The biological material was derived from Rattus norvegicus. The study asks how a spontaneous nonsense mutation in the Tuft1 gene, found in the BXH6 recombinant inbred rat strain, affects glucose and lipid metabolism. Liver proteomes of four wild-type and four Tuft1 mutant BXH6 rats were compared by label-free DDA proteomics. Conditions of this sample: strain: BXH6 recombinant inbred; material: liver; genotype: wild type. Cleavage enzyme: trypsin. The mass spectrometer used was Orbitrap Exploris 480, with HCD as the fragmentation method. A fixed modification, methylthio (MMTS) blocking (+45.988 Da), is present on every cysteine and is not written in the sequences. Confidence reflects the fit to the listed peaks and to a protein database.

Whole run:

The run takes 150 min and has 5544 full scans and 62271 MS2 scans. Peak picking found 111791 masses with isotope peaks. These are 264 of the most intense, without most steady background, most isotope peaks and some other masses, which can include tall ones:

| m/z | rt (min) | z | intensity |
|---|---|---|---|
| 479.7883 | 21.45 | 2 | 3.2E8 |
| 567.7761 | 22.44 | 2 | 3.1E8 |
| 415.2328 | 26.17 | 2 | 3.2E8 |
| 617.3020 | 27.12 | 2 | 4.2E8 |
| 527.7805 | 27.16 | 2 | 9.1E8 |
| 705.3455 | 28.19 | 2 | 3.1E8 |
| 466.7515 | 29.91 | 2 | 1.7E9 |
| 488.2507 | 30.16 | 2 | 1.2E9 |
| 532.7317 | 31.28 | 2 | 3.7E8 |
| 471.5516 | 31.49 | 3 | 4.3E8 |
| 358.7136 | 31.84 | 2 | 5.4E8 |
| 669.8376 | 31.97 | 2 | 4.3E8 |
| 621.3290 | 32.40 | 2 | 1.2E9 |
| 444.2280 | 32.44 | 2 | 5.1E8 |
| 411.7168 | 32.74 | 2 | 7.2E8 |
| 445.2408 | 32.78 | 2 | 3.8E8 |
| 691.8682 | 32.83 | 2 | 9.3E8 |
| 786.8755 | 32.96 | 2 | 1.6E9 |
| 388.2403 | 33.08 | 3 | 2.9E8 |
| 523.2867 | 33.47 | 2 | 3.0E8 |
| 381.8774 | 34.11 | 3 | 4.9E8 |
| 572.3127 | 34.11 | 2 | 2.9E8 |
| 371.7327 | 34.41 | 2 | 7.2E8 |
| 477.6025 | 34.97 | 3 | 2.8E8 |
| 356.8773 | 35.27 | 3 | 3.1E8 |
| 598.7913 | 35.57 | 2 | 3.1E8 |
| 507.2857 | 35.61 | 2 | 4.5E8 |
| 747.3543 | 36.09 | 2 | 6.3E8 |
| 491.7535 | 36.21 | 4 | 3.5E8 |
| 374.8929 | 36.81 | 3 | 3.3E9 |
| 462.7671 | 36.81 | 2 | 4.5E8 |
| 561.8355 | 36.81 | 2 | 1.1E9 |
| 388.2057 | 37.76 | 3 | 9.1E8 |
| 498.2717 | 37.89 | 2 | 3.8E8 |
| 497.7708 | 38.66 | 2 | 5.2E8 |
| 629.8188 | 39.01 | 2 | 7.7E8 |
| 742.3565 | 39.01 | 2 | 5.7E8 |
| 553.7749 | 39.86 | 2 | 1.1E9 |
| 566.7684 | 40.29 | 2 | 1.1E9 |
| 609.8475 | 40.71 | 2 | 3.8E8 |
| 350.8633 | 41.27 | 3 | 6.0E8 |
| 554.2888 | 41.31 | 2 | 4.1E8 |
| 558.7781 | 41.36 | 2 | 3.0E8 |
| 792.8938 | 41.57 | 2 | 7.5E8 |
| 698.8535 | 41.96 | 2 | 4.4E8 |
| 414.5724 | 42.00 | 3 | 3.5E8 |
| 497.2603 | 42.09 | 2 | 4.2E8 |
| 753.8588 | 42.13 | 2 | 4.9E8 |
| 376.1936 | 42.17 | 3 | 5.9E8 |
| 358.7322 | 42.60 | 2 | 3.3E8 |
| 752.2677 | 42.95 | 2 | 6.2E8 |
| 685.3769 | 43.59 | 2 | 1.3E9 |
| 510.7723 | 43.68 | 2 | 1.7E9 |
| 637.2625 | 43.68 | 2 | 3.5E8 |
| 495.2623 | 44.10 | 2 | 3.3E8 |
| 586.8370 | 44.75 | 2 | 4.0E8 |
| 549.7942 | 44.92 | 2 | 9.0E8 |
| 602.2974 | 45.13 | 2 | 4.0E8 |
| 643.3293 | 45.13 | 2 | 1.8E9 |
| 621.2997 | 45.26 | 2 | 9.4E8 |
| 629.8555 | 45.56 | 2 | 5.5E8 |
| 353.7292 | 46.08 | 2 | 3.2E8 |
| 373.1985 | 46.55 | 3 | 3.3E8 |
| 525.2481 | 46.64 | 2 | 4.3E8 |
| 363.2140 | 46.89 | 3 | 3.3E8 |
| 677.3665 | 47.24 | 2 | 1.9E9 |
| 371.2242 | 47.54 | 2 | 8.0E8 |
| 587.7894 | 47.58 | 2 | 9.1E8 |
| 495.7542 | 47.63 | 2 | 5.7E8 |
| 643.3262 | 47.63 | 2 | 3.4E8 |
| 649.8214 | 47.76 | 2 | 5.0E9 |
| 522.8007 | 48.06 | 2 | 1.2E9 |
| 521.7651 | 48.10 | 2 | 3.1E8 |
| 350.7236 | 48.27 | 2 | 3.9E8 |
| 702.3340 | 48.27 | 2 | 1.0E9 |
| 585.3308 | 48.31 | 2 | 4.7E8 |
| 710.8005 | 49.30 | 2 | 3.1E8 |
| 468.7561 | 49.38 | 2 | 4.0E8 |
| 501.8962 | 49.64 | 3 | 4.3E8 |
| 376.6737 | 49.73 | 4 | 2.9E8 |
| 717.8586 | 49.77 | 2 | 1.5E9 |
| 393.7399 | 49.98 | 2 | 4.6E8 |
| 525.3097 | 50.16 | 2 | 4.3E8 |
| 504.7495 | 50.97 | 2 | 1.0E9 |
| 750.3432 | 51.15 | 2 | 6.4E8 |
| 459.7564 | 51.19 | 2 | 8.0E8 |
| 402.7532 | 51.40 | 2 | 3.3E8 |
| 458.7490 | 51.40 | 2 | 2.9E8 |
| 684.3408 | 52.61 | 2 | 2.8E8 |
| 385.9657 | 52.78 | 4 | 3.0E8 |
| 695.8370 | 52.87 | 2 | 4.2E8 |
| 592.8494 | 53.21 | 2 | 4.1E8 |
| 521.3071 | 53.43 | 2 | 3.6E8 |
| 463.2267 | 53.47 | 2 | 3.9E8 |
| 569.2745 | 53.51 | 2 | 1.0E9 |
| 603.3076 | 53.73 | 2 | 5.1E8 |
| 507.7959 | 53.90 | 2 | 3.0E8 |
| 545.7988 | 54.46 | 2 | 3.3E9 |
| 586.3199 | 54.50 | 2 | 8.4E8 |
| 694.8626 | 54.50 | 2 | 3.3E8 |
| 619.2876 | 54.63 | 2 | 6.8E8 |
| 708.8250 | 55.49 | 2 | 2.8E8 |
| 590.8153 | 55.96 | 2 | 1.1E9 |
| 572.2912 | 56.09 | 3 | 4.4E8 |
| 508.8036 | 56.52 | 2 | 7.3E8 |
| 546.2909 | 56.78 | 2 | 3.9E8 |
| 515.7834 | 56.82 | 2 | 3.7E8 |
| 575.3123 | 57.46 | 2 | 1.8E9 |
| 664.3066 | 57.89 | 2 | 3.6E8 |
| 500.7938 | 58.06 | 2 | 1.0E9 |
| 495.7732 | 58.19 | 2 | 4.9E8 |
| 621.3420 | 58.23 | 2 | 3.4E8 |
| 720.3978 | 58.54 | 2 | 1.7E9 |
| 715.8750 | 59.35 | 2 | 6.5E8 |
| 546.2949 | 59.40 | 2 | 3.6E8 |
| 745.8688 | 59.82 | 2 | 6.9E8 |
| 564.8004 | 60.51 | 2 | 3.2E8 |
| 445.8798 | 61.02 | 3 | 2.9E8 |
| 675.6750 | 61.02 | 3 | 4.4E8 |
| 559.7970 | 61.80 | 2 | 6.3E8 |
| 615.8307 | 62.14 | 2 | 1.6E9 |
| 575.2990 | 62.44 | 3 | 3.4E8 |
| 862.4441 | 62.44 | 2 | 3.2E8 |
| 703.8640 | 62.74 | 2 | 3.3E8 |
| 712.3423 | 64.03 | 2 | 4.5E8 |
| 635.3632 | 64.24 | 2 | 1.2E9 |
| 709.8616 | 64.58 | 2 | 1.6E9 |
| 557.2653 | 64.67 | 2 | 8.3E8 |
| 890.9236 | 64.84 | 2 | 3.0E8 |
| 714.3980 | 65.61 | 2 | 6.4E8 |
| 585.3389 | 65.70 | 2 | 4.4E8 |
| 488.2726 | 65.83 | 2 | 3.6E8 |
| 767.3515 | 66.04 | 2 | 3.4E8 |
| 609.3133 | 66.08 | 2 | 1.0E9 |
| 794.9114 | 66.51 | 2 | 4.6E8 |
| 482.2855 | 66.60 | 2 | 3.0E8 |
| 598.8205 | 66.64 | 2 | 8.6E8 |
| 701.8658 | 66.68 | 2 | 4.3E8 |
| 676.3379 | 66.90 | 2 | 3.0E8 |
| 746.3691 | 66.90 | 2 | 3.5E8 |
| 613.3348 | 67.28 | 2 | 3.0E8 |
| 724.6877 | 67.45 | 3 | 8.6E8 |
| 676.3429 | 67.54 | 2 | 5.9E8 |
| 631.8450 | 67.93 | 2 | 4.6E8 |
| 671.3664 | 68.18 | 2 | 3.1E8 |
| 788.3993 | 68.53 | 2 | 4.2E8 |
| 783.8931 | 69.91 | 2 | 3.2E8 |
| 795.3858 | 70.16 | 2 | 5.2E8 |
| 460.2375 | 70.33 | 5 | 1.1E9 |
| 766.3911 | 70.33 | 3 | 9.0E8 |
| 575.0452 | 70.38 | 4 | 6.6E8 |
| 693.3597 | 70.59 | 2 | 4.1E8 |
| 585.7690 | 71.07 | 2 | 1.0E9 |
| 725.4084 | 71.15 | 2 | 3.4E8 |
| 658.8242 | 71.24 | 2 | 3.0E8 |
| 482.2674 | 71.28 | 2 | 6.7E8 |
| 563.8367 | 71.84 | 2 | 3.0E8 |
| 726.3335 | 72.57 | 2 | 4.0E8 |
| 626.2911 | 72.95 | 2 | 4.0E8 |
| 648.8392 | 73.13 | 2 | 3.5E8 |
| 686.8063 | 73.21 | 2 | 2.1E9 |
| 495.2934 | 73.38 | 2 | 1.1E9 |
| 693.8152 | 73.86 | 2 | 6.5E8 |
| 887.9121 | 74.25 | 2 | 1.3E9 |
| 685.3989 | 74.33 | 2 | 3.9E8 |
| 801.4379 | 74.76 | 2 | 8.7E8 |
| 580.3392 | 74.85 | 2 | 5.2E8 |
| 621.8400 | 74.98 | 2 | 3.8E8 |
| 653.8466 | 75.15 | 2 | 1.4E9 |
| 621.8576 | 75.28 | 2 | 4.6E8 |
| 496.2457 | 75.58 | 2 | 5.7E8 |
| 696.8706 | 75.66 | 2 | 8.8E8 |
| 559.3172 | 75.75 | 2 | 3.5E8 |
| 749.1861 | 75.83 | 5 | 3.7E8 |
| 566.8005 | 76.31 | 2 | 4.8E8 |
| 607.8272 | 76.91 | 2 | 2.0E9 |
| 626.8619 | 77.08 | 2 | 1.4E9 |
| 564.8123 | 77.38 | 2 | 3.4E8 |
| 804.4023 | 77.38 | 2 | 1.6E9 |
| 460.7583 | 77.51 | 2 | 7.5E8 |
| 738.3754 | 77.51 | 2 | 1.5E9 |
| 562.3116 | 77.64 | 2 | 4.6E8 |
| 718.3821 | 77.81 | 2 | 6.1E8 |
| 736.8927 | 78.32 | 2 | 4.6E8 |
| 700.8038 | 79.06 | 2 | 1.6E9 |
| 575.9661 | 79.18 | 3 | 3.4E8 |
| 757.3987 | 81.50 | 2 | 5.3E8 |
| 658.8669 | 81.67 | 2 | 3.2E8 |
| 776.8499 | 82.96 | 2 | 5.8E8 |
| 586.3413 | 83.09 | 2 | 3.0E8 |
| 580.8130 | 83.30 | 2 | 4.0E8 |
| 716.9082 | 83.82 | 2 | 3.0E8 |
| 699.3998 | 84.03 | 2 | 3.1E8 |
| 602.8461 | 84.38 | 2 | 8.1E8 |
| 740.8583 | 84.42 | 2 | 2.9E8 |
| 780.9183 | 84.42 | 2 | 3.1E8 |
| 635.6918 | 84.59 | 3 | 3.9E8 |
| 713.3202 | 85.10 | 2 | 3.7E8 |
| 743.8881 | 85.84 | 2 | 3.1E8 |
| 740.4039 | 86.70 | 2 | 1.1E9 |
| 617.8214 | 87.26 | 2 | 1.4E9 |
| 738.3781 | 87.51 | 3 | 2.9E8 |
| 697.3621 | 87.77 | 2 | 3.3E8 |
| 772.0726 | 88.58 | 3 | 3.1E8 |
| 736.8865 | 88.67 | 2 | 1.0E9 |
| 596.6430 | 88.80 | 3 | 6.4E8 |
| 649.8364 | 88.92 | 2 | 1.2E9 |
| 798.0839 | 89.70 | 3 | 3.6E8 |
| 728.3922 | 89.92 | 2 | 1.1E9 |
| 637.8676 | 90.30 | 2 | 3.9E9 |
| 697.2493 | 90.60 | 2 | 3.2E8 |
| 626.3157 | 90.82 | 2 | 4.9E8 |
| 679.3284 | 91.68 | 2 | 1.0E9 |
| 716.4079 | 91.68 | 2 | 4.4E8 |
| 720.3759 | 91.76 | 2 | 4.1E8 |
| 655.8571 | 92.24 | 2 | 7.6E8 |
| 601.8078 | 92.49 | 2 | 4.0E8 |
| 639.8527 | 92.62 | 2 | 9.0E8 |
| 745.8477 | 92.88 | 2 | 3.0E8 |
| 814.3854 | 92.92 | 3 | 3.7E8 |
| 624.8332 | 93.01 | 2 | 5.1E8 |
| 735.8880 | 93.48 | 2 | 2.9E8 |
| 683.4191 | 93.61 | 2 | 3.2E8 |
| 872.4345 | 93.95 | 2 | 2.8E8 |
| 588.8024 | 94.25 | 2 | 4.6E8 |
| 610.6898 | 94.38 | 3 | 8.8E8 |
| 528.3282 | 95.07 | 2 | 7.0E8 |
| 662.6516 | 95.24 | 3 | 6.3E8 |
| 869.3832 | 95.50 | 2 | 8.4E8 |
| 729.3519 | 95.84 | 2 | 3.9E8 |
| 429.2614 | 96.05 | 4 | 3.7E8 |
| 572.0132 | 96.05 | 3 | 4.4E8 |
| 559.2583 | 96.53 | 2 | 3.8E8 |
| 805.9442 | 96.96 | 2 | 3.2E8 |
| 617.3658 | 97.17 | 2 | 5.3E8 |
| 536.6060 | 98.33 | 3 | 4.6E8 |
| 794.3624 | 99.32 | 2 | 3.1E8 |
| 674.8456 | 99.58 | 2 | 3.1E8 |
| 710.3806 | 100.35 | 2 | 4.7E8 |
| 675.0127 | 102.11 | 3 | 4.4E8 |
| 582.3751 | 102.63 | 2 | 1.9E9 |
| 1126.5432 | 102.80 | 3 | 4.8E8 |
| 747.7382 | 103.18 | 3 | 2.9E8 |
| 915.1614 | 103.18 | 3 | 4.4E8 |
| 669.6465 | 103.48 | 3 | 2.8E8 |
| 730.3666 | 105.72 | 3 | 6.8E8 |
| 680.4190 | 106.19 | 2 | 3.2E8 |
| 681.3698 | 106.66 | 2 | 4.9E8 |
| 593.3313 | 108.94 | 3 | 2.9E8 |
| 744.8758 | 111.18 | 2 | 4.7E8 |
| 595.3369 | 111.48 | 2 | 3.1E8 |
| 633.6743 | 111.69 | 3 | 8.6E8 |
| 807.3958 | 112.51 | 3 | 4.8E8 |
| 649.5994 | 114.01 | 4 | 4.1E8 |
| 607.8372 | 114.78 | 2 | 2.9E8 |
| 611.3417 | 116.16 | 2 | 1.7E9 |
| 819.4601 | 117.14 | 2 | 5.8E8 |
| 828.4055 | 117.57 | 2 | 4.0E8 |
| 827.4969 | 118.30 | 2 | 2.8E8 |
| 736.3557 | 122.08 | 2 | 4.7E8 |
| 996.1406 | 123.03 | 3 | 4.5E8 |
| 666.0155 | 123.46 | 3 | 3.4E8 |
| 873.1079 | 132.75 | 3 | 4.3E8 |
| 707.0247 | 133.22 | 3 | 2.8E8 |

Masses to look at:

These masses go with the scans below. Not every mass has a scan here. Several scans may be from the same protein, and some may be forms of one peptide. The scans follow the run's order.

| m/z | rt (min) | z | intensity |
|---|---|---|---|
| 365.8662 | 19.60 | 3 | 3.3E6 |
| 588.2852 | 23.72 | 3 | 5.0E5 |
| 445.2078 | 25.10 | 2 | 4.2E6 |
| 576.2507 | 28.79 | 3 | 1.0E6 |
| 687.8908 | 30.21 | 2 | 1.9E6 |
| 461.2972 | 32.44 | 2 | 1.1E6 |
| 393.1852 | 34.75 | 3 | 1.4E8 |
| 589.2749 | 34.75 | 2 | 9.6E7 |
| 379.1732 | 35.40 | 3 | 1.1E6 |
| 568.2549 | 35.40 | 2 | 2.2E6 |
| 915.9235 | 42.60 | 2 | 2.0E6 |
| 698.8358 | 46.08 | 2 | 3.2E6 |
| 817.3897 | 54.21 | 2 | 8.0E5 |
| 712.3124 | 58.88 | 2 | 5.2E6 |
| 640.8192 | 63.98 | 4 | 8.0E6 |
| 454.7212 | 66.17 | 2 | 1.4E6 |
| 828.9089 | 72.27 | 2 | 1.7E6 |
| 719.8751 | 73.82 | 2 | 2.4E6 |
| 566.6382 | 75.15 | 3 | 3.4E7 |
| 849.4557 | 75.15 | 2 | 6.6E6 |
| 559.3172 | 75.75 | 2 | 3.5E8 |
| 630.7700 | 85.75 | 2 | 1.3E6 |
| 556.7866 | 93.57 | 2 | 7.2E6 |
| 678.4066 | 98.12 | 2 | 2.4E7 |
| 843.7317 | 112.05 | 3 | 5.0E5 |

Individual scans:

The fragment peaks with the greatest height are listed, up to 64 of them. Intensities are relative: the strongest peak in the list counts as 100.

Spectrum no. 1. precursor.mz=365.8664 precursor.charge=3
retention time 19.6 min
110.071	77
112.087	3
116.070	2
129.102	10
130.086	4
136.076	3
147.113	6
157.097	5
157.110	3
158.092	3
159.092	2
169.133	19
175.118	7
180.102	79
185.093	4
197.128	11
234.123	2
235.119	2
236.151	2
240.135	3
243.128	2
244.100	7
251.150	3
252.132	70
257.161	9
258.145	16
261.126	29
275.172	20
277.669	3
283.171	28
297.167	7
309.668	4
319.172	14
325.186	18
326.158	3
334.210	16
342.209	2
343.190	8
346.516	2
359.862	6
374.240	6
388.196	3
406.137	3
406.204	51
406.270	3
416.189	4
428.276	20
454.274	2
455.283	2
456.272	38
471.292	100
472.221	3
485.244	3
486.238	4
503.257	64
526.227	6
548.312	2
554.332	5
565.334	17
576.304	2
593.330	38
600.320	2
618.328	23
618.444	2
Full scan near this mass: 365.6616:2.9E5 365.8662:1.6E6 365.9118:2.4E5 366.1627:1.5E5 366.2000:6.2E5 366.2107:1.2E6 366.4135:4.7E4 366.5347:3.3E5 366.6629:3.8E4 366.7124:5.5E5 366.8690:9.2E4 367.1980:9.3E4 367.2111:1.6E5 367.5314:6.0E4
Assignment: RWIHPSSGR
Posterior probability: 99%
Assigned peaks: 110.071: imm H, 112.087: imm R-NH3, 157.097: PS-CO internal, 158.092: y1-NH3, 159.092: imm W, 175.118: y1, 185.093: PS internal, 235.119: HP internal, 243.128: y5-H2O++, 251.150: IH internal, 252.132: y5++, 297.167: b4++, 319.172: y3, 326.158: b2-NH3, 343.190: b2, 359.862: p-H2O+++, 388.196: y4-H2O, 406.204: y4, 428.276: a3, 456.272: b3, 485.244: y5-H2O, 503.257: y5, 565.334: a4, 576.304: b4-NH3, 593.330: b4

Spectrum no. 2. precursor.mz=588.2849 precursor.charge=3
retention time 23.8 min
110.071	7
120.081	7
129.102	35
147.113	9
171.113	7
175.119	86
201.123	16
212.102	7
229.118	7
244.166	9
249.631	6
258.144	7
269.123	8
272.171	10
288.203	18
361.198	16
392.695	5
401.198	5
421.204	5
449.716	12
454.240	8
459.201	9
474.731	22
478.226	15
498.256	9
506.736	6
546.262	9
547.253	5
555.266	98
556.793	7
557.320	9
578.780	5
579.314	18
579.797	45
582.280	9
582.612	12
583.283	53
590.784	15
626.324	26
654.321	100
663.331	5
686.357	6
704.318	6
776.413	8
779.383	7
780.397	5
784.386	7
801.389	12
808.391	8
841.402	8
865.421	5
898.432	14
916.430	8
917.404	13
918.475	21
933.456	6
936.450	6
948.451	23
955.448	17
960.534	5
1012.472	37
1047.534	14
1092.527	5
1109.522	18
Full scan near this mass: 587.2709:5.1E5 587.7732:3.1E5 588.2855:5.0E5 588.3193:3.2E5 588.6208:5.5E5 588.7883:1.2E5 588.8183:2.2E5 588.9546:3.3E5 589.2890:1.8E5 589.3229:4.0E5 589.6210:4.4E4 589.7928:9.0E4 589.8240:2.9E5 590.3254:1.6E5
Assignment: REPAEAPGGGGGTQHWR
Posterior probability: 99%
Assigned peaks: 110.071: imm H, 175.119: y1, 212.102: PGG internal, 249.631: y3++, 269.123: b2-NH3, 361.198: y2, 392.695: y6++, 421.204: y7++, 449.716: y8++, 454.240: b4, 478.226: y9++, 498.256: y3, 506.736: y10++, 546.262: y11-H2O++, 555.266: y11++, 582.280: p-H2O+++, 582.612: p-NH3+++, 583.283: b5, 590.784: y12++, 626.324: y4, 654.321: b6, 780.397: a8, 784.386: y6, 808.391: b8, 841.402: y7, 865.421: b9, 898.432: y8, 955.448: y9, 1012.472: y10, 1109.522: y11

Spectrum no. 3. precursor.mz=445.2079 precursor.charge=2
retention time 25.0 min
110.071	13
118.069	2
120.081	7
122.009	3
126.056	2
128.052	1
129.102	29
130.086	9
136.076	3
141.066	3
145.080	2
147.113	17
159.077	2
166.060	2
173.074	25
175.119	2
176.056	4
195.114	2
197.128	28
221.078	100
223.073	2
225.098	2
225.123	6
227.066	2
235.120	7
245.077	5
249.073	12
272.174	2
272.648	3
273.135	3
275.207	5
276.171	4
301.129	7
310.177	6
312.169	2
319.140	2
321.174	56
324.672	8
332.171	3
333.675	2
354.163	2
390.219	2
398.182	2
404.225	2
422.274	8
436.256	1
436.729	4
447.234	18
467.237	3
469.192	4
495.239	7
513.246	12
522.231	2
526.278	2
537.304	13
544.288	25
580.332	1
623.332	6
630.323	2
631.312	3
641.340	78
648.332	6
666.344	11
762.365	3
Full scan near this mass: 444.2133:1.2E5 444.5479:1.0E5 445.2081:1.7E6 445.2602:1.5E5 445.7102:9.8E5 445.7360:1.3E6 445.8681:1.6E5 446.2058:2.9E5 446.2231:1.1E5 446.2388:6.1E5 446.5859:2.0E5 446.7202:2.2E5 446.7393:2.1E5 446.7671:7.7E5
Assignment: CVPPHYK
Posterior probability: 99%
Assigned peaks: 110.071: imm H, 122.009: a1, 129.102: y1-H2O, 130.086: y1-NH3, 136.076: imm Y, 147.113: y1, 195.114: PP internal, 197.128: VP internal, 221.078: a2, 235.120: PH internal, 249.073: b2, 272.648: y4++, 273.135: HY-CO internal, 301.129: HY internal, 310.177: y2, 321.174: y5++, 332.171: PPH internal, 398.182: PHY internal, 447.234: y3, 526.278: y4-H2O, 544.288: y4, 641.340: y5

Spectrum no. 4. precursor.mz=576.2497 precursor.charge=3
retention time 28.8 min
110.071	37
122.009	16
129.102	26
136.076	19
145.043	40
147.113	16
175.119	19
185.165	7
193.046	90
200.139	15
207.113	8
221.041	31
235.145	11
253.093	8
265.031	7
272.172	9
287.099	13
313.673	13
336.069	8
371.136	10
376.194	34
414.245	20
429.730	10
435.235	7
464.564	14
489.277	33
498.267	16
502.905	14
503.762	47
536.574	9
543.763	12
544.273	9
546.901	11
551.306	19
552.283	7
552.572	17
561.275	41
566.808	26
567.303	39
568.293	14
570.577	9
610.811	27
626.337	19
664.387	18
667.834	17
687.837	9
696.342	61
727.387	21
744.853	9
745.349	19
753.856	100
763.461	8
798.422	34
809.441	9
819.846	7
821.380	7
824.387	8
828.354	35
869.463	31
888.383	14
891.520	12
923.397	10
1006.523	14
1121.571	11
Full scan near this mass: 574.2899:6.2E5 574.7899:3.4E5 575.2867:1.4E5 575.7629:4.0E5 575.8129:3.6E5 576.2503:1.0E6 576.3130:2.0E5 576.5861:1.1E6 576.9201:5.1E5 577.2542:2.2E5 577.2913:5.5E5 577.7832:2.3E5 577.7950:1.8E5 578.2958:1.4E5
Assignment: ACDGNVDHAATHISNR
Posterior probability: 99%
Assigned peaks: 110.071: imm H, 175.119: y1, 193.046: a2, 221.041: b2, 253.093: DH internal, 265.031: CD internal, 287.099: DGN internal, 313.673: y5++, 336.069: b3, 376.194: y3, 435.235: y8++, 464.564: y13+++, 489.277: y4, 502.905: y14+++, 503.762: y9++, 552.572: y15+++, 561.275: y10++, 570.577: p-NH3+++, 610.811: y11++, 626.337: y5, 667.834: y12++, 696.342: y13++, 727.387: y6, 744.853: y14-H2O++, 745.349: y14-NH3++, 753.856: y14++, 798.422: y7, 819.846: y15-NH3++, 828.354: y15++, 869.463: y8, 1006.523: y9
Probably co-isolated: QMQVLHPAAR (2+, m/z 575.82): 414.245: y4, 551.306: y5, 664.387: y6, 763.461: y7, 891.520: y8

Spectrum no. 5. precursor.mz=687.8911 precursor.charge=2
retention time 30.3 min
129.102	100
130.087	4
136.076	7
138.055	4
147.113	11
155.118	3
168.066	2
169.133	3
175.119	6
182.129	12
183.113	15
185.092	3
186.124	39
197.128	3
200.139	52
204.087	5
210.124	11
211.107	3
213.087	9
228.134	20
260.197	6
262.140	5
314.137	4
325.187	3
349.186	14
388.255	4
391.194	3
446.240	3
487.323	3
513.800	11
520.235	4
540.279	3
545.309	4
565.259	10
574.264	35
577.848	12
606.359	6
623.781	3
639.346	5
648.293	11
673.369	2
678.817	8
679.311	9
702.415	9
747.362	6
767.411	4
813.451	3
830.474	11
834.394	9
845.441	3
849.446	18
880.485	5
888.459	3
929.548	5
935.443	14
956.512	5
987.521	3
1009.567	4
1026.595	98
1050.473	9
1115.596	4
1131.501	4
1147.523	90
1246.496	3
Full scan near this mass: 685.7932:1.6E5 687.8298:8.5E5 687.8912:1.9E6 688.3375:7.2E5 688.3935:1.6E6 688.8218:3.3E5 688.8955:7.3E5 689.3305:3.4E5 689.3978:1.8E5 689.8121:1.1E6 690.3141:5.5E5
Assignment: YGKPVQSQVQLK
Posterior probability: 99%
Assigned peaks: 129.102: y1-H2O, 130.087: y1-NH3, 136.076: imm Y, 147.113: y1, 260.197: y2, 325.187: PVQ internal, 349.186: b3, 388.255: y3, 446.240: b4, 487.323: y4, 513.800: y9++, 540.279: PVQSQ internal, 545.309: b5, 577.848: y10++, 606.359: y11++, 639.346: PVQSQV internal, 673.369: b6, 702.415: y6, 813.451: y7-NH3, 830.474: y7, 888.459: b8, 929.548: y8, 987.521: b9, 1009.567: y9-NH3, 1026.595: y9

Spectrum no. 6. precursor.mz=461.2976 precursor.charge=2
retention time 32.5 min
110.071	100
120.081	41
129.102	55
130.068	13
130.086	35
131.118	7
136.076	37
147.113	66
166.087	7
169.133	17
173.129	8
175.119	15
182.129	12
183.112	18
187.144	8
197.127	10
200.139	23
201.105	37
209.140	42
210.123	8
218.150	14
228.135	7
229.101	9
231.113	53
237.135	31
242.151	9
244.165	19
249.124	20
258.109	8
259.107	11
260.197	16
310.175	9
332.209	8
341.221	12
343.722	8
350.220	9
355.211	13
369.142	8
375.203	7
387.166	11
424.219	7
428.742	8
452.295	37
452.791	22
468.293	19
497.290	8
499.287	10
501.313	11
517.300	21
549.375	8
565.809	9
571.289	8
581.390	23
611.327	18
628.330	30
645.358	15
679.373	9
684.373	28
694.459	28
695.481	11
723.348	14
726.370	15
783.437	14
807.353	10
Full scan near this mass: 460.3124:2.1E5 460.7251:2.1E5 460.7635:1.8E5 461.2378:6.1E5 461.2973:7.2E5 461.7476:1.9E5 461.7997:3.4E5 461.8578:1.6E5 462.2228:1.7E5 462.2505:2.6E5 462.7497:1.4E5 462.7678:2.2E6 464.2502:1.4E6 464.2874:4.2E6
Assignment: QVILLHAK
Posterior probability: 99%
Assigned peaks: 110.071: imm H, 129.102: y1-H2O, 130.086: y1-NH3, 147.113: y1, 200.139: a2, 210.123: b2-H2O, 218.150: y2, 228.135: b2, 341.221: b3, 343.722: b6-H2O++, 355.211: y3, 452.295: p-H2O++, 452.791: p-NH3++, 468.293: y4, 549.375: b5-H2O, 694.459: y6

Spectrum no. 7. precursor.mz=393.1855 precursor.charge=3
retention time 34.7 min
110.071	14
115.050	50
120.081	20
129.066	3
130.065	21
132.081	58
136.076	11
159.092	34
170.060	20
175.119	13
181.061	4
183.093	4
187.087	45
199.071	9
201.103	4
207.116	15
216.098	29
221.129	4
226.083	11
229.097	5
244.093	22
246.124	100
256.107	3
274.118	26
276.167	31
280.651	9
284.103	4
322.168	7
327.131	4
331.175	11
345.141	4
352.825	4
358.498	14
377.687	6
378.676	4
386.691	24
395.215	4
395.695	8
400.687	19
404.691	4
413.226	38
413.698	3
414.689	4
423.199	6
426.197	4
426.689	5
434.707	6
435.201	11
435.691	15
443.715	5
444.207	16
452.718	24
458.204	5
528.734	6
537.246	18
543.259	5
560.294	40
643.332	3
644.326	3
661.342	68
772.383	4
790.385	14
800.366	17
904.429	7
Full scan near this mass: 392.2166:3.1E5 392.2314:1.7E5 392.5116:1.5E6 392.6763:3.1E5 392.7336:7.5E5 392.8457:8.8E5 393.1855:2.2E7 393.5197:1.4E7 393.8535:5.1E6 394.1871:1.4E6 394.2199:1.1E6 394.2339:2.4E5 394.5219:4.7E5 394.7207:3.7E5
Assignment: SWNETFHTR
Posterior probability: 99%
Assigned peaks: 110.071: imm H, 120.081: imm F, 159.092: imm W, 175.119: y1, 207.116: y3++, 216.098: NE-CO internal, 226.083: NE-H2O internal, 244.093: NE internal, 246.124: a2, 256.107: b2-H2O, 274.118: b2, 276.167: y2, 280.651: y4++, 322.168: y5-H2O++, 327.131: NET-H2O internal, 331.175: y5++, 345.141: NET internal, 386.691: y6-H2O++, 395.215: y3-H2O, 395.695: y6++, 413.226: y3, 443.715: y7-H2O++, 444.207: y7-NH3++, 452.718: y7++, 537.246: y8-NH3++, 560.294: y4, 643.332: y5-H2O, 661.342: y5, 790.385: y6, 904.429: y7

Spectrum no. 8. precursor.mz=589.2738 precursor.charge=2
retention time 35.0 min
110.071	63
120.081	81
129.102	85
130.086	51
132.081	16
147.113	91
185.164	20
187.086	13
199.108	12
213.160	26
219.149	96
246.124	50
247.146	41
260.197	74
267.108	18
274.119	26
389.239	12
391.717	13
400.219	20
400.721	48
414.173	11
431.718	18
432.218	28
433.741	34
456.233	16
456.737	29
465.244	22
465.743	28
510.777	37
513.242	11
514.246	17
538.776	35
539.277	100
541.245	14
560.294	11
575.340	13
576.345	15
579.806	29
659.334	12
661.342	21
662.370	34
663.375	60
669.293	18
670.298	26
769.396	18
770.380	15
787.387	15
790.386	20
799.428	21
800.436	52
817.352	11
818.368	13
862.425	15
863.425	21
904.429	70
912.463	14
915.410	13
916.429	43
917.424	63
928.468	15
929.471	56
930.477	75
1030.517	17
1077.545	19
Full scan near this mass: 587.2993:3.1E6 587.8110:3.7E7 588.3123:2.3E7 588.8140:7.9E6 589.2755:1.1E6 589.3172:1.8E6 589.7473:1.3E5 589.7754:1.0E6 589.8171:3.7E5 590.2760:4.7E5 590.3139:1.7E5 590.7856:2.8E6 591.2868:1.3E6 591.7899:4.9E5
The same neutral mass as scan 7, at another charge and at about the same time. Recurring here: scan 7's b2, y4, y5, y6 and y7.
Assignment: SWNETFHTR
Posterior probability: 99%
Assigned peaks: 110.071: imm H, 120.081: imm F, 246.124: a2, 274.119: b2, 560.294: y4, 661.342: y5, 790.386: y6, 904.429: y7

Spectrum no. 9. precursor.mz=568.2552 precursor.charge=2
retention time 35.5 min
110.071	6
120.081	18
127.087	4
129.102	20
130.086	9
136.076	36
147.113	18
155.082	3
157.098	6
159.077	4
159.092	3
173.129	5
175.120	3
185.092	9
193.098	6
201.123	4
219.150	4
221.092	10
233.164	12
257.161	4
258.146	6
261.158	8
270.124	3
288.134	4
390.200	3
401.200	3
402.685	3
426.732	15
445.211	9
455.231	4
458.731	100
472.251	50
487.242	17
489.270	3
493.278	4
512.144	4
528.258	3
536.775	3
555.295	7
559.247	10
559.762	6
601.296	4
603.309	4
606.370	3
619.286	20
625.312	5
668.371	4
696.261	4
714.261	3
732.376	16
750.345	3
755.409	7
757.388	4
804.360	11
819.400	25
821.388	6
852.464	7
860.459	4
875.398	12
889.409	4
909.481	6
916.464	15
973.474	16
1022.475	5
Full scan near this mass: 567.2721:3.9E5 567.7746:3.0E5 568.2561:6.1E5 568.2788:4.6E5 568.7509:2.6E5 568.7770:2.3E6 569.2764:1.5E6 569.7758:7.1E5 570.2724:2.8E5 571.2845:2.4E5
Assignment: ECNHLAFQK
Posterior probability: 90%
Assigned peaks: 110.071: imm H, 120.081: imm F, 129.102: y1-H2O, 130.086: y1-NH3, 147.113: y1, 257.161: y2-H2O, 258.146: y2-NH3, 493.278: y4, 512.144: b4-H2O, 559.247: p-H2O++, 606.370: y5, 696.261: b6-H2O, 714.261: b6
Probably co-isolated: YGPSLM[+15.9949]PGGNK (2+, m/z 568.78): 221.092: b2, 261.158: y2, 472.251: y5, 619.286: y6, 732.376: y7, 819.400: y8, 973.474: y10

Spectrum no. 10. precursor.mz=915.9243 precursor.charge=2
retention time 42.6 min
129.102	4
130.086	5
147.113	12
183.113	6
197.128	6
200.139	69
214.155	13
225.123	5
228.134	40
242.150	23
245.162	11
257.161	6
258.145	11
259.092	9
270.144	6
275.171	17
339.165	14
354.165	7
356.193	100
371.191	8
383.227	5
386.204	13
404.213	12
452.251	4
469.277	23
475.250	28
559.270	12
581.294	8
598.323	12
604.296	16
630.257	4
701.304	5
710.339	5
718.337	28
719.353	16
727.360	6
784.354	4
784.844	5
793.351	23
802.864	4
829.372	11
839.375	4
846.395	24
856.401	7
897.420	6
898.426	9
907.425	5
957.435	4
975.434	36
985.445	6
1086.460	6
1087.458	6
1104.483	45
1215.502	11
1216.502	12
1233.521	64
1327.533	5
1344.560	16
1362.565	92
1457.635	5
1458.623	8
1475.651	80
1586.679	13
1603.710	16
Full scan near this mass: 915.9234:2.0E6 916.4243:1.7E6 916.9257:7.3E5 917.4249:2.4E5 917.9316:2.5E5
Assignment: NLQLEEEEQNEAEQK
Posterior probability: 99%
Assigned peaks: 129.102: y1-H2O, 130.086: y1-NH3, 147.113: y1, 200.139: a2, 214.155: LQ-CO internal, 228.134: b2, 242.150: LQ internal, 257.161: y2-H2O, 258.145: y2-NH3, 259.092: EE internal, 275.171: y2, 339.165: b3-NH3, 356.193: b3, 371.191: QLE internal, 386.204: y3-H2O, 404.213: y3, 452.251: b4-NH3, 469.277: b4, 475.250: y4, 581.294: b5-NH3, 598.323: b5, 604.296: y5, 701.304: y6-NH3, 710.339: b6-NH3, 718.337: y6, 727.360: b6, 793.351: y13-H2O++, 829.372: y7-NH3, 839.375: b7-NH3, 846.395: y7, 856.401: b7, 957.435: y8-H2O, 975.434: y8, 985.445: b8, 1086.460: y9-H2O, 1087.458: y9-NH3, 1104.483: y9, 1215.502: y10-H2O, 1216.502: y10-NH3, 1233.521: y10, 1344.560: y11-H2O, 1362.565: y11, 1457.635: y12-H2O, 1458.623: y12-NH3, 1475.651: y12, 1586.679: y13-NH3, 1603.710: y13

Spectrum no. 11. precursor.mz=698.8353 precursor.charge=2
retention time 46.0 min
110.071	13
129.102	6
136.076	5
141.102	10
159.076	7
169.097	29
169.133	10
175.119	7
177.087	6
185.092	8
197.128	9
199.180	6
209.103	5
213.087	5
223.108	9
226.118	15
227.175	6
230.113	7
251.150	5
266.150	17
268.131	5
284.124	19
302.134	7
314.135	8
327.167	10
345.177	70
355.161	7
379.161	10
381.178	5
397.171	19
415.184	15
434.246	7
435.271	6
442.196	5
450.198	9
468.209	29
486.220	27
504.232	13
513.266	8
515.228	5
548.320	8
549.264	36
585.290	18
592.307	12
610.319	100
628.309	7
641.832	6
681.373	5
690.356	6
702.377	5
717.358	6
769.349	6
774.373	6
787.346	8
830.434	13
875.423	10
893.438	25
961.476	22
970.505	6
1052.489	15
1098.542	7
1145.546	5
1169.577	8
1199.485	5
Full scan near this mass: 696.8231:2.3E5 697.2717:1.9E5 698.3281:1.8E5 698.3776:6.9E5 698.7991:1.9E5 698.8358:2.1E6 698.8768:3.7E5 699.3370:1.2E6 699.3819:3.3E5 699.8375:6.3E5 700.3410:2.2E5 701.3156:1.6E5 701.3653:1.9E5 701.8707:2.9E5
Assignment: ETTTAPADPPAPAGT
Posterior probability: 90%
Assigned peaks: 141.102: AP-CO internal, 159.076: y2-H2O, 169.097: AP internal, 177.087: y2, 213.087: b2-H2O, 226.118: PAG internal, 230.113: y3-H2O, 266.150: PPA internal, 284.124: PAD internal, 314.135: b3-H2O, 327.167: y4-H2O, 345.177: y4, 355.161: APAD internal, 381.178: PADP internal, 415.184: b4-H2O, 486.220: b5-H2O, 504.232: b5, 513.266: y6, 549.264: PADPPA internal, 592.307: y7-H2O, 610.319: y7, 787.346: b8, 875.423: y10-H2O, 893.438: y10, 1052.489: b11

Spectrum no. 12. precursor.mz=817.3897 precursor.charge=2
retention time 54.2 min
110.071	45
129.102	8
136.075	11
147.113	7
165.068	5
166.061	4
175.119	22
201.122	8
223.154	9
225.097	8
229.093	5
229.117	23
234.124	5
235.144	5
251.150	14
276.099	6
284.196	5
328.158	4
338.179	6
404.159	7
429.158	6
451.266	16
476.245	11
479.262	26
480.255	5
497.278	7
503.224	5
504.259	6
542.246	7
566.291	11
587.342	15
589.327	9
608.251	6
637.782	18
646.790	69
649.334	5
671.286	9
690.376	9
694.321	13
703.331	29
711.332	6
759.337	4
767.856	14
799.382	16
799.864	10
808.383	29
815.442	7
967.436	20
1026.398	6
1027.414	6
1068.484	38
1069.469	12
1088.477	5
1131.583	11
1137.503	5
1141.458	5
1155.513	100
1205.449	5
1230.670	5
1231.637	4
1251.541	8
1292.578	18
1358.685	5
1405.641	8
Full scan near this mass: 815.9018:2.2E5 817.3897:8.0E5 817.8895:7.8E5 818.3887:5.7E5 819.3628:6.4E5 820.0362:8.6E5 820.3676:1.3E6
Assignment: VELHSTCQTISVDR
Posterior probability: 99%
Assigned peaks: 110.071: imm H, 175.119: y1, 201.122: a2, 223.154: LH-CO internal, 225.097: HS internal, 229.117: b2, 251.150: LH internal, 338.179: LHS internal, 451.266: a4, 476.245: y4, 479.262: b4, 566.291: b5, 589.327: y5, 637.782: y11-H2O++, 646.790: y11++, 649.334: b6-H2O, 690.376: y6, 694.321: y12-H2O++, 703.331: y12++, 759.337: y13-NH3++, 767.856: y13++, 808.383: p-H2O++, 967.436: y8, 1027.414: b9-H2O, 1068.484: y9, 1137.503: y10-H2O, 1155.513: y10, 1292.578: y11, 1405.641: y12

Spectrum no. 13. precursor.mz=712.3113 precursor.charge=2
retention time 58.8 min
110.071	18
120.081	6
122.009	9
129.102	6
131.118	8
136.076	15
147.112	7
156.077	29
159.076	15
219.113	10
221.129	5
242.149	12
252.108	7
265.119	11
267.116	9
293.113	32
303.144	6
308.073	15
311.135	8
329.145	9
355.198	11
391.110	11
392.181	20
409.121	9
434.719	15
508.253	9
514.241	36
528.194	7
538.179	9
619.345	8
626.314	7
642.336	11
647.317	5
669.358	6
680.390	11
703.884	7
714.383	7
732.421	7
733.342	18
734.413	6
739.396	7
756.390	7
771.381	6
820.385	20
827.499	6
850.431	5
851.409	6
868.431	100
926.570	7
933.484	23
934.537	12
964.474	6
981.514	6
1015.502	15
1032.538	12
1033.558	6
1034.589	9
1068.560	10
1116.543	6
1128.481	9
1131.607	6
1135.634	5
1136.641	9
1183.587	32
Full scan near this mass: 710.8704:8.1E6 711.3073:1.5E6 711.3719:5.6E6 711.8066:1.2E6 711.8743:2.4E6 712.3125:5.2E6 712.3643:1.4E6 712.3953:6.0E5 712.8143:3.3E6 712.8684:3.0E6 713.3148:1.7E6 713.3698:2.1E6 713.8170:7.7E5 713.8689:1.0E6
Assignment: TGCTFPEKPNFH
Posterior probability: 99%
Assigned peaks: 110.071: imm H, 120.081: imm F, 156.077: y1, 159.076: b2, 303.144: y2, 308.073: b3, 355.198: PEK internal, 391.110: b4-H2O, 409.121: b4, 434.719: y7++, 508.253: y8++, 514.241: y4, 538.179: b5-H2O, 642.336: y5, 771.381: y6, 851.409: y7-NH3, 868.431: y7, 1015.502: y8, 1116.543: y9
Probably co-isolated: IQDSLEITNTYK (2+, m/z 712.87): 147.112: y1, 242.149: b2, 626.314: y5, 739.396: y6, 1068.560: y9, 1183.587: y10

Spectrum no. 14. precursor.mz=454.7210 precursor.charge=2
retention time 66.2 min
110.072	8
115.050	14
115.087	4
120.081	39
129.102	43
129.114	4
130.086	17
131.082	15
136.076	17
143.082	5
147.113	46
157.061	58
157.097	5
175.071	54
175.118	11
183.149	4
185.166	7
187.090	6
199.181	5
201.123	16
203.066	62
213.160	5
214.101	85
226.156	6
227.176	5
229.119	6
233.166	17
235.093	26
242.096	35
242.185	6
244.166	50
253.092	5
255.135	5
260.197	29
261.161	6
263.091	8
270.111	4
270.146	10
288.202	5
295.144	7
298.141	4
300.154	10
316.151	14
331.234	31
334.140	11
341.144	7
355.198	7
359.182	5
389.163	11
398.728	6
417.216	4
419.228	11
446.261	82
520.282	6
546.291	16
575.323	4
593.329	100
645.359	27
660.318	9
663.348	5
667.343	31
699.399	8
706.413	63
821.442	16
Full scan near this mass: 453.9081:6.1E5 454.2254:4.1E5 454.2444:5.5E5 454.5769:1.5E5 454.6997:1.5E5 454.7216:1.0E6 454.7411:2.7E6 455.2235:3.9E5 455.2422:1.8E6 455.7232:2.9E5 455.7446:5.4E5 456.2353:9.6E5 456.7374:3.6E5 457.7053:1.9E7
Assignment: DSAYVEPK
Posterior probability: 40%
Alternative assignments: DFAEDLAK 10%
The evidence is split between these peptides.
Assigned peaks for the leading candidate: 129.102: y1-H2O, 130.086: y1-NH3, 136.076: imm Y, 147.113: y1, 175.071: a2, 203.066: b2, 226.156: y2-H2O, 244.166: y2, 355.198: y3-H2O

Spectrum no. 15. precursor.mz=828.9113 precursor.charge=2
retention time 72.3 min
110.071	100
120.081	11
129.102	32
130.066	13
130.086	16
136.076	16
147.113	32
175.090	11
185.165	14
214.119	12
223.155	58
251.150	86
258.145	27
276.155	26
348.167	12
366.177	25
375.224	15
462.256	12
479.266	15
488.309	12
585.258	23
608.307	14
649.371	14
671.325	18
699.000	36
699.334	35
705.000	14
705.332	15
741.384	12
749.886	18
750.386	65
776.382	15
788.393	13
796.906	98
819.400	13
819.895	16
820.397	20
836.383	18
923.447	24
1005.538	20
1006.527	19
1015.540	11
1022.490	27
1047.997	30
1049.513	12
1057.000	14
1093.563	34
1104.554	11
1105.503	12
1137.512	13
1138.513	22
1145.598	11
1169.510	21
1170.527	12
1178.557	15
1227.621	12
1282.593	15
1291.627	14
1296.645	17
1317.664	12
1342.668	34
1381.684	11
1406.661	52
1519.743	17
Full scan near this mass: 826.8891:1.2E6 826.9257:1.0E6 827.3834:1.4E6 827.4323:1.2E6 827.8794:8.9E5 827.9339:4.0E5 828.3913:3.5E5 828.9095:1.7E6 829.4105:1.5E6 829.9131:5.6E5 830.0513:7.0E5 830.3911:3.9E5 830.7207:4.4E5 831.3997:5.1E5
Assignment: HLDLENNWM[+15.9949]LVEK
Posterior probability: 99%
Assigned peaks: 110.071: imm H, 129.102: y1-H2O, 130.086: y1-NH3, 147.113: y1, 223.155: a2, 251.150: b2, 258.145: y2-H2O, 276.155: y2, 348.167: b3-H2O, 366.177: b3, 375.224: y3, 479.266: b4, 488.309: y4, 585.258: b9++, 608.307: b5, 705.332: b6-NH3, 796.906: p-CH4SO++, 819.895: p-H2O++, 820.397: p-NH3++, 836.383: b7, 1049.513: y8, 1105.503: b9-CH4SO, 1169.510: b9, 1178.557: y9, 1282.593: b10, 1291.627: y10, 1317.664: b11-CH4SO, 1342.668: y11-CH4SO, 1406.661: y11, 1519.743: y12

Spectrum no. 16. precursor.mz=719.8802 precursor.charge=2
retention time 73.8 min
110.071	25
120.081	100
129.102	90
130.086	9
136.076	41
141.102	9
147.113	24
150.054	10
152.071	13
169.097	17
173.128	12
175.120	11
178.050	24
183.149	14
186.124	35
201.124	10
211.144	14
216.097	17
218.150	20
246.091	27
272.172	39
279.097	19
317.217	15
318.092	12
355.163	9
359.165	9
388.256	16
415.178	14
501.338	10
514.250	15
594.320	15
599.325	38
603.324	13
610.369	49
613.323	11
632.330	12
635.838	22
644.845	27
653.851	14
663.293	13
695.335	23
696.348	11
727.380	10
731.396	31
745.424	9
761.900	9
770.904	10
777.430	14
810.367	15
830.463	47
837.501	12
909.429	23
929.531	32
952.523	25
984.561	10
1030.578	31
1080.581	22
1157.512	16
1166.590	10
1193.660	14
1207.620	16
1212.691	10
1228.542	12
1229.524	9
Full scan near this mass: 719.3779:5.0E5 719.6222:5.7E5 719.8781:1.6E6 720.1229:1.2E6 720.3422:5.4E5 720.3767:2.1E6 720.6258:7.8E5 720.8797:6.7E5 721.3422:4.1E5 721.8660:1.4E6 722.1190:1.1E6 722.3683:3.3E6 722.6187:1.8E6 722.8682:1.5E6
Assignment: MNLQDNLPLQPR
Posterior probability: 99%
Assigned peaks: 175.120: y1, 246.091: b2, 272.172: y2, 610.369: y5, 837.501: y7, 952.523: y8, 1080.581: y9, 1193.660: y10

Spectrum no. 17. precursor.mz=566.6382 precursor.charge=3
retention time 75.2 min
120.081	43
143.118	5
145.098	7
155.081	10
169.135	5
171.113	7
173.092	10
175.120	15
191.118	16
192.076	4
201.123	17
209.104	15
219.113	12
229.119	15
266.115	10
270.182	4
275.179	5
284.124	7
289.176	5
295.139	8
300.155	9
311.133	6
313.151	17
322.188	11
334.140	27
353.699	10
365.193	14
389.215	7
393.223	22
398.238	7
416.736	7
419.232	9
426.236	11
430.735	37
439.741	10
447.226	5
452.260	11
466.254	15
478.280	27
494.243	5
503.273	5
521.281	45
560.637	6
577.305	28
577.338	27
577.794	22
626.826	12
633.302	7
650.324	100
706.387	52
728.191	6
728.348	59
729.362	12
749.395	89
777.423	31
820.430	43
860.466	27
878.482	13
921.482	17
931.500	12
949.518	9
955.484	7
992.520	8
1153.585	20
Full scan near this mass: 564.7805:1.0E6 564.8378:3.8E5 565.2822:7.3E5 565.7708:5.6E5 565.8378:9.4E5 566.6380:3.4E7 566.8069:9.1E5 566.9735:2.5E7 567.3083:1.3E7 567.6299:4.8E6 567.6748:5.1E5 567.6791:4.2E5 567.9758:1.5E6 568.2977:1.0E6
Assignment: AHGVLVEATAVEQAFR
Posterior probability: 99%
Assigned peaks: 120.081: imm F, 143.118: AV-CO internal, 145.098: AT-CO internal, 155.081: AT-H2O internal, 171.113: AV internal, 173.092: AT internal, 175.120: y1, 201.123: VE-CO internal, 209.104: b2, 229.119: VE internal, 270.182: GVL internal, 289.176: b6++, 300.155: VEA internal, 322.188: y2, 353.699: b7++, 365.193: b4, 389.215: b8++, 393.223: y3, 430.735: b9-H2O++, 439.741: b9++, 466.254: b10-H2O++, 478.280: b5, 503.273: y4-H2O, 521.281: y4, 560.637: p-H2O+++, 577.338: b6, 633.302: y5-NH3, 650.324: y5, 706.387: b7, 749.395: y6, 777.423: b8, 820.430: y7, 860.466: b9-H2O, 878.482: b9, 921.482: y8, 931.500: b10-H2O, 949.518: b10, 992.520: y9
Probably co-isolated: FADIVPTNIPHMTSR (3+, m/z 566.96): 219.113: b2, 334.140: b3, 447.226: b4, 494.243: y4, 728.348: y6, 955.484: y8, 1153.585: y10

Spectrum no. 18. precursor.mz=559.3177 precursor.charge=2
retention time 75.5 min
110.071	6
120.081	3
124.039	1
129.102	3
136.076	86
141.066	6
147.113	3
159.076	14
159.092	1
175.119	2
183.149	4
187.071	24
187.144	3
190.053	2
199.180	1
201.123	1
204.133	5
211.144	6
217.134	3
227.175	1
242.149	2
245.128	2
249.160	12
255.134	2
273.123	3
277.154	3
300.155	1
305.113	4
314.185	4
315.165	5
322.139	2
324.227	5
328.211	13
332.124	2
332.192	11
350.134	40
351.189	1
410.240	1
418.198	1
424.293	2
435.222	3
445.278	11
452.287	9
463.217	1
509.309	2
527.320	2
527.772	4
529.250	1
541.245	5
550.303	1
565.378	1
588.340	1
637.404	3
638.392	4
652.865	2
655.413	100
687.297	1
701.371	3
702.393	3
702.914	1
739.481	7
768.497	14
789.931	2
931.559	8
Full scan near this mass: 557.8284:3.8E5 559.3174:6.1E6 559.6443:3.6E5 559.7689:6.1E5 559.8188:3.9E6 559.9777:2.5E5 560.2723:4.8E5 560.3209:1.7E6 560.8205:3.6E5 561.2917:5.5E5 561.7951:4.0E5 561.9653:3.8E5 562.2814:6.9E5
Assignment: GEYLPLLQGK
Posterior probability: 99%
Assigned peaks: 129.102: y1-H2O, 136.076: imm Y, 147.113: y1, 159.076: a2, 183.149: LP-CO internal, 187.071: b2, 199.180: LL-CO internal, 204.133: y2, 211.144: LP internal, 227.175: LL internal, 242.149: LQ internal, 249.160: YL-CO internal, 277.154: YL internal, 314.185: y3-H2O, 315.165: y3-NH3, 322.139: a3, 324.227: LPL internal, 328.211: y6++, 332.124: b3-H2O, 332.192: y3, 350.134: b3, 435.222: a4, 445.278: y4, 452.287: PLLQ internal, 463.217: b4, 509.309: PLLQG internal, 638.392: y6-NH3, 655.413: y6, 768.497: y7, 931.559: y8

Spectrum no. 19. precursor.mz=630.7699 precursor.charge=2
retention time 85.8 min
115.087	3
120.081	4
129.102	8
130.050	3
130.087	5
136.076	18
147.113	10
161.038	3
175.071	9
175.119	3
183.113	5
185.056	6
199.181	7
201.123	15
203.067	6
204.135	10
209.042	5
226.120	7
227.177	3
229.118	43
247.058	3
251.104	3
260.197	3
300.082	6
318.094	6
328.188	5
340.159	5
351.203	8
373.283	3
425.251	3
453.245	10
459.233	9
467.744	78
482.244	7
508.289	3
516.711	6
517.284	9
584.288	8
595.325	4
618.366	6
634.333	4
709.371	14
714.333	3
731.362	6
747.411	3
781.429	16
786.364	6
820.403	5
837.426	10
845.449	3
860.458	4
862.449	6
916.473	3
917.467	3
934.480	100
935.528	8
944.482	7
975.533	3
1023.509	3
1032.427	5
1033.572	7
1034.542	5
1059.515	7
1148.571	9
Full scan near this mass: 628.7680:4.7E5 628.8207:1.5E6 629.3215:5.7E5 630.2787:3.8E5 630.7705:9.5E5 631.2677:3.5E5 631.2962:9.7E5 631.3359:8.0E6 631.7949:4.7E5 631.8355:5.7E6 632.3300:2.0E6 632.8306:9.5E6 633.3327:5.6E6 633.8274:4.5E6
Assignment: EVPCYVFDDK
Posterior probability: 90%
Assigned peaks: 120.081: imm F, 129.102: y1-H2O, 130.087: y1-NH3, 136.076: imm Y, 147.113: y1, 201.123: a2, 229.118: b2, 516.711: y8++, 786.364: y6
Probably co-isolated: DSDYYNMLLK (2+, m/z 631.29): 203.067: b2, 260.197: y2, 318.094: b3, 373.283: y3, 618.366: y5, 781.429: y6, 1059.515: y8

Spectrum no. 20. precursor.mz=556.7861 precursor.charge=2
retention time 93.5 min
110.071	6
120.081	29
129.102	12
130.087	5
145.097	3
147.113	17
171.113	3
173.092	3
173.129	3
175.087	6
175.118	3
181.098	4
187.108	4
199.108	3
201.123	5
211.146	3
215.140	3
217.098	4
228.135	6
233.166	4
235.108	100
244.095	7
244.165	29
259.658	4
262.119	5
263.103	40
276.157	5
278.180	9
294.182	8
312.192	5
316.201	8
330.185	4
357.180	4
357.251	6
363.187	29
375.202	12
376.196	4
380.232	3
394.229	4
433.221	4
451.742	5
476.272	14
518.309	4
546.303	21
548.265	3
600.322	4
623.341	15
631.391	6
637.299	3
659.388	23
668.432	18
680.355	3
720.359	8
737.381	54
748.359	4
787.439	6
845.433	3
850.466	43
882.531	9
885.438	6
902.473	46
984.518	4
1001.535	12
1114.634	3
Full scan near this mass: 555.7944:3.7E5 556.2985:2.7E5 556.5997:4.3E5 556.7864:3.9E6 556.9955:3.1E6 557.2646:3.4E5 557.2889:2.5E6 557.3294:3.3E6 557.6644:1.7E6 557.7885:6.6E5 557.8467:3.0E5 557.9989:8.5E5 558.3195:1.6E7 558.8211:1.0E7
Assignment: DFINFISEK
Posterior probability: 99%
Assigned peaks: 120.081: imm F, 129.102: y1-H2O, 130.087: y1-NH3, 147.113: y1, 173.129: IS-CO internal, 201.123: IS internal, 228.135: IN internal, 235.108: a2, 262.119: NF internal, 263.103: b2, 276.157: y2, 363.187: y3, 375.202: FIN internal, 476.272: y4, 623.341: y5, 637.299: b5, 720.359: y6-NH3, 737.381: y6, 850.466: y7

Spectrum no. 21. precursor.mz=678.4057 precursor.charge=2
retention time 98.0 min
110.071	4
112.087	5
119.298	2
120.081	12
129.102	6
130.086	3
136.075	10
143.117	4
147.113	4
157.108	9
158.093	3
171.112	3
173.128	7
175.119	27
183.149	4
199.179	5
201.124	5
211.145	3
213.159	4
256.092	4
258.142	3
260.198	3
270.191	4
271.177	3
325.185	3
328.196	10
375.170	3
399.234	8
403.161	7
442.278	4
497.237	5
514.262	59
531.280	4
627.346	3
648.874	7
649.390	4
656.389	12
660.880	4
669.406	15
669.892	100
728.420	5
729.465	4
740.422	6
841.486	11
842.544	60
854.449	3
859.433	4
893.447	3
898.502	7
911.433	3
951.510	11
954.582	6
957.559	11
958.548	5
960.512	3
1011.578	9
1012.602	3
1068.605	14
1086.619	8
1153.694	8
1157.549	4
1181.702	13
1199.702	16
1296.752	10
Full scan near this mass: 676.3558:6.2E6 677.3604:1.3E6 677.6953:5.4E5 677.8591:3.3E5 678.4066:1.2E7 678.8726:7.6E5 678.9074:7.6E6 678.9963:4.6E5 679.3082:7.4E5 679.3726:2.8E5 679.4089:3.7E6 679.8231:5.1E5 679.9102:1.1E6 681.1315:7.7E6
Assignment: RLEDILTGLGLR
Posterior probability: 99%
Assigned peaks: 112.087: imm R-NH3, 143.117: GL-CO internal, 157.108: y1-H2O, 158.093: y1-NH3, 171.112: GL internal, 175.119: y1, 270.191: b2, 271.177: y2-NH3, 328.196: y3-NH3, 399.234: b3, 497.237: b4-NH3, 514.262: b4, 627.346: b5, 669.406: p-H2O++, 669.892: p-NH3++, 729.465: y7, 740.422: b6, 841.486: b7, 842.544: y8, 898.502: b8, 957.559: y9, 1011.578: b9, 1068.605: b10, 1086.619: y10, 1153.694: a11, 1181.702: b11, 1199.702: y11

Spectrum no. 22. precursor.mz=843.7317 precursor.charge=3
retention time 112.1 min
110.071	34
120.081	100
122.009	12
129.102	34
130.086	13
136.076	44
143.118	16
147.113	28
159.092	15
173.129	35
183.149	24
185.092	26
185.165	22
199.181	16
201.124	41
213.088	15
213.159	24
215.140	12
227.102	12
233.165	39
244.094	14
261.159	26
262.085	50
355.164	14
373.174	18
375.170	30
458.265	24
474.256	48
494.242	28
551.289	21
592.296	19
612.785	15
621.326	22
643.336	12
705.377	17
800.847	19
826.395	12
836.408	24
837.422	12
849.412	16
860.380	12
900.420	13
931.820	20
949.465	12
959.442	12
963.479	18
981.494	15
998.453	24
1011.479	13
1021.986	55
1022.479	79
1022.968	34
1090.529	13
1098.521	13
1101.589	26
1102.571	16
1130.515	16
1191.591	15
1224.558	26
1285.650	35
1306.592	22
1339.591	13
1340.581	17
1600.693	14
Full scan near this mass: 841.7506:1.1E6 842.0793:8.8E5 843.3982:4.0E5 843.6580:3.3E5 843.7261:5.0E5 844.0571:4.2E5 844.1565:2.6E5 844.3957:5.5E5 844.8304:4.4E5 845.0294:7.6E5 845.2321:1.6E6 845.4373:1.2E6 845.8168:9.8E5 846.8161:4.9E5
Assignment: NM[+15.9949]IPFDQM[+15.9949]TIDDLNEVFPETK
Posterior probability: 90%
Assigned peaks: 120.081: imm F, 129.102: y1-H2O, 130.086: y1-NH3, 147.113: y1, 262.085: b2, 375.170: b3, 474.256: y4, 621.326: y5, 963.479: y8, 1191.591: y10

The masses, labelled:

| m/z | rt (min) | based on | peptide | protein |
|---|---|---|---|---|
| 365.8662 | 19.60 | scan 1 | RWIHPSSGR | Ak4 |
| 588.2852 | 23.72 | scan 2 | REPAEAPGGGGGTQHWR | a variant or close relative of Safb |
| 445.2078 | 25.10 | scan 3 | CVPPHYK | Timm10 |
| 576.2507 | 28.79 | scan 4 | ACDGNVDHAATHISNR | Nub1 |
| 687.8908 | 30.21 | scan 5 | YGKPVQSQVQLK | Otc |
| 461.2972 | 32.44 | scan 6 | QVILLHAK | Dcakd |
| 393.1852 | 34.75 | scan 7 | SWNETFHTR | Atp5pd |
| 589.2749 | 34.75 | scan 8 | SWNETFHTR | Atp5pd |
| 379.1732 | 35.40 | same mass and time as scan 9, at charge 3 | ECNHLAFQK | Naxd |
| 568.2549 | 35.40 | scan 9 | ECNHLAFQK | Naxd |
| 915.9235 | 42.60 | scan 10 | NLQLEEEEQNEAEQK | Nub1 |
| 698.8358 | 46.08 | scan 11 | ETTTAPADPPAPAGT | Clpp |
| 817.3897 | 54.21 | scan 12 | VELHSTCQTISVDR | Supt5h |
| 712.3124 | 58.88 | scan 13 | TGCTFPEKPNFH | a variant or close relative of Adk |
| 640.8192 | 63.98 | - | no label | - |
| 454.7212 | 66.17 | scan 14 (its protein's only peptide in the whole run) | DSAYVEPK (only a guess) | Cacnb2, if the peptide is right (rests on one peptide) |
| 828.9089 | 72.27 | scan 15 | HLDLENNWM[+15.9949]LVEK | Adk |
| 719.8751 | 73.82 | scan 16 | MNLQDNLPLQPR | Phldb2 |
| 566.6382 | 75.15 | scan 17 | AHGVLVEATAVEQAFR | Hdhd3 |
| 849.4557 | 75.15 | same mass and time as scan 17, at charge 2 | AHGVLVEATAVEQAFR | Hdhd3 |
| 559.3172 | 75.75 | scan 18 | GEYLPLLQGK | Otc |
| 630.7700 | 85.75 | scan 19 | EVPCYVFDDK | Igf2r |
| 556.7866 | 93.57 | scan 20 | DFINFISEK | Tmx1 |
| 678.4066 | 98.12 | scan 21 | RLEDILTGLGLR | Hdhd3 |
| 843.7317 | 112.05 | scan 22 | NM[+15.9949]IPFDQM[+15.9949]TIDDLNEVFPETK | Atp5pd |

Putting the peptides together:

- Scans 4 and 10: 2 peptides of Negative regulator of ubiquitin-like proteins 1 (Nub1, A0ABK0LZ87). These scans cover residues 176-190 and 405-420 of its 621 residues.
- Scans 5 and 18: 2 peptides of Ornithine transcarbamylase, mitochondrial (Otc, P00481). These scans cover residues 27-38 and 71-80 of its 354 residues.
- Scans 7, 8 and 22: 2 peptides of ATP synthase peripheral stalk subunit d, mitochondrial (Atp5pd, P31399). These scans cover residues 33-41 and 124-144 of its 161 residues.
- Scans 13 and 15: 2 peptides of Adenosine kinase (Adk, Q64640) or of its close relatives.
- Scans 17 and 21: 2 peptides of Haloacid dehalogenase-like hydrolase domain-containing protein 3 (Hdhd3, A6J7V3). These scans cover residues 35-50 and 140-151 of its 251 residues.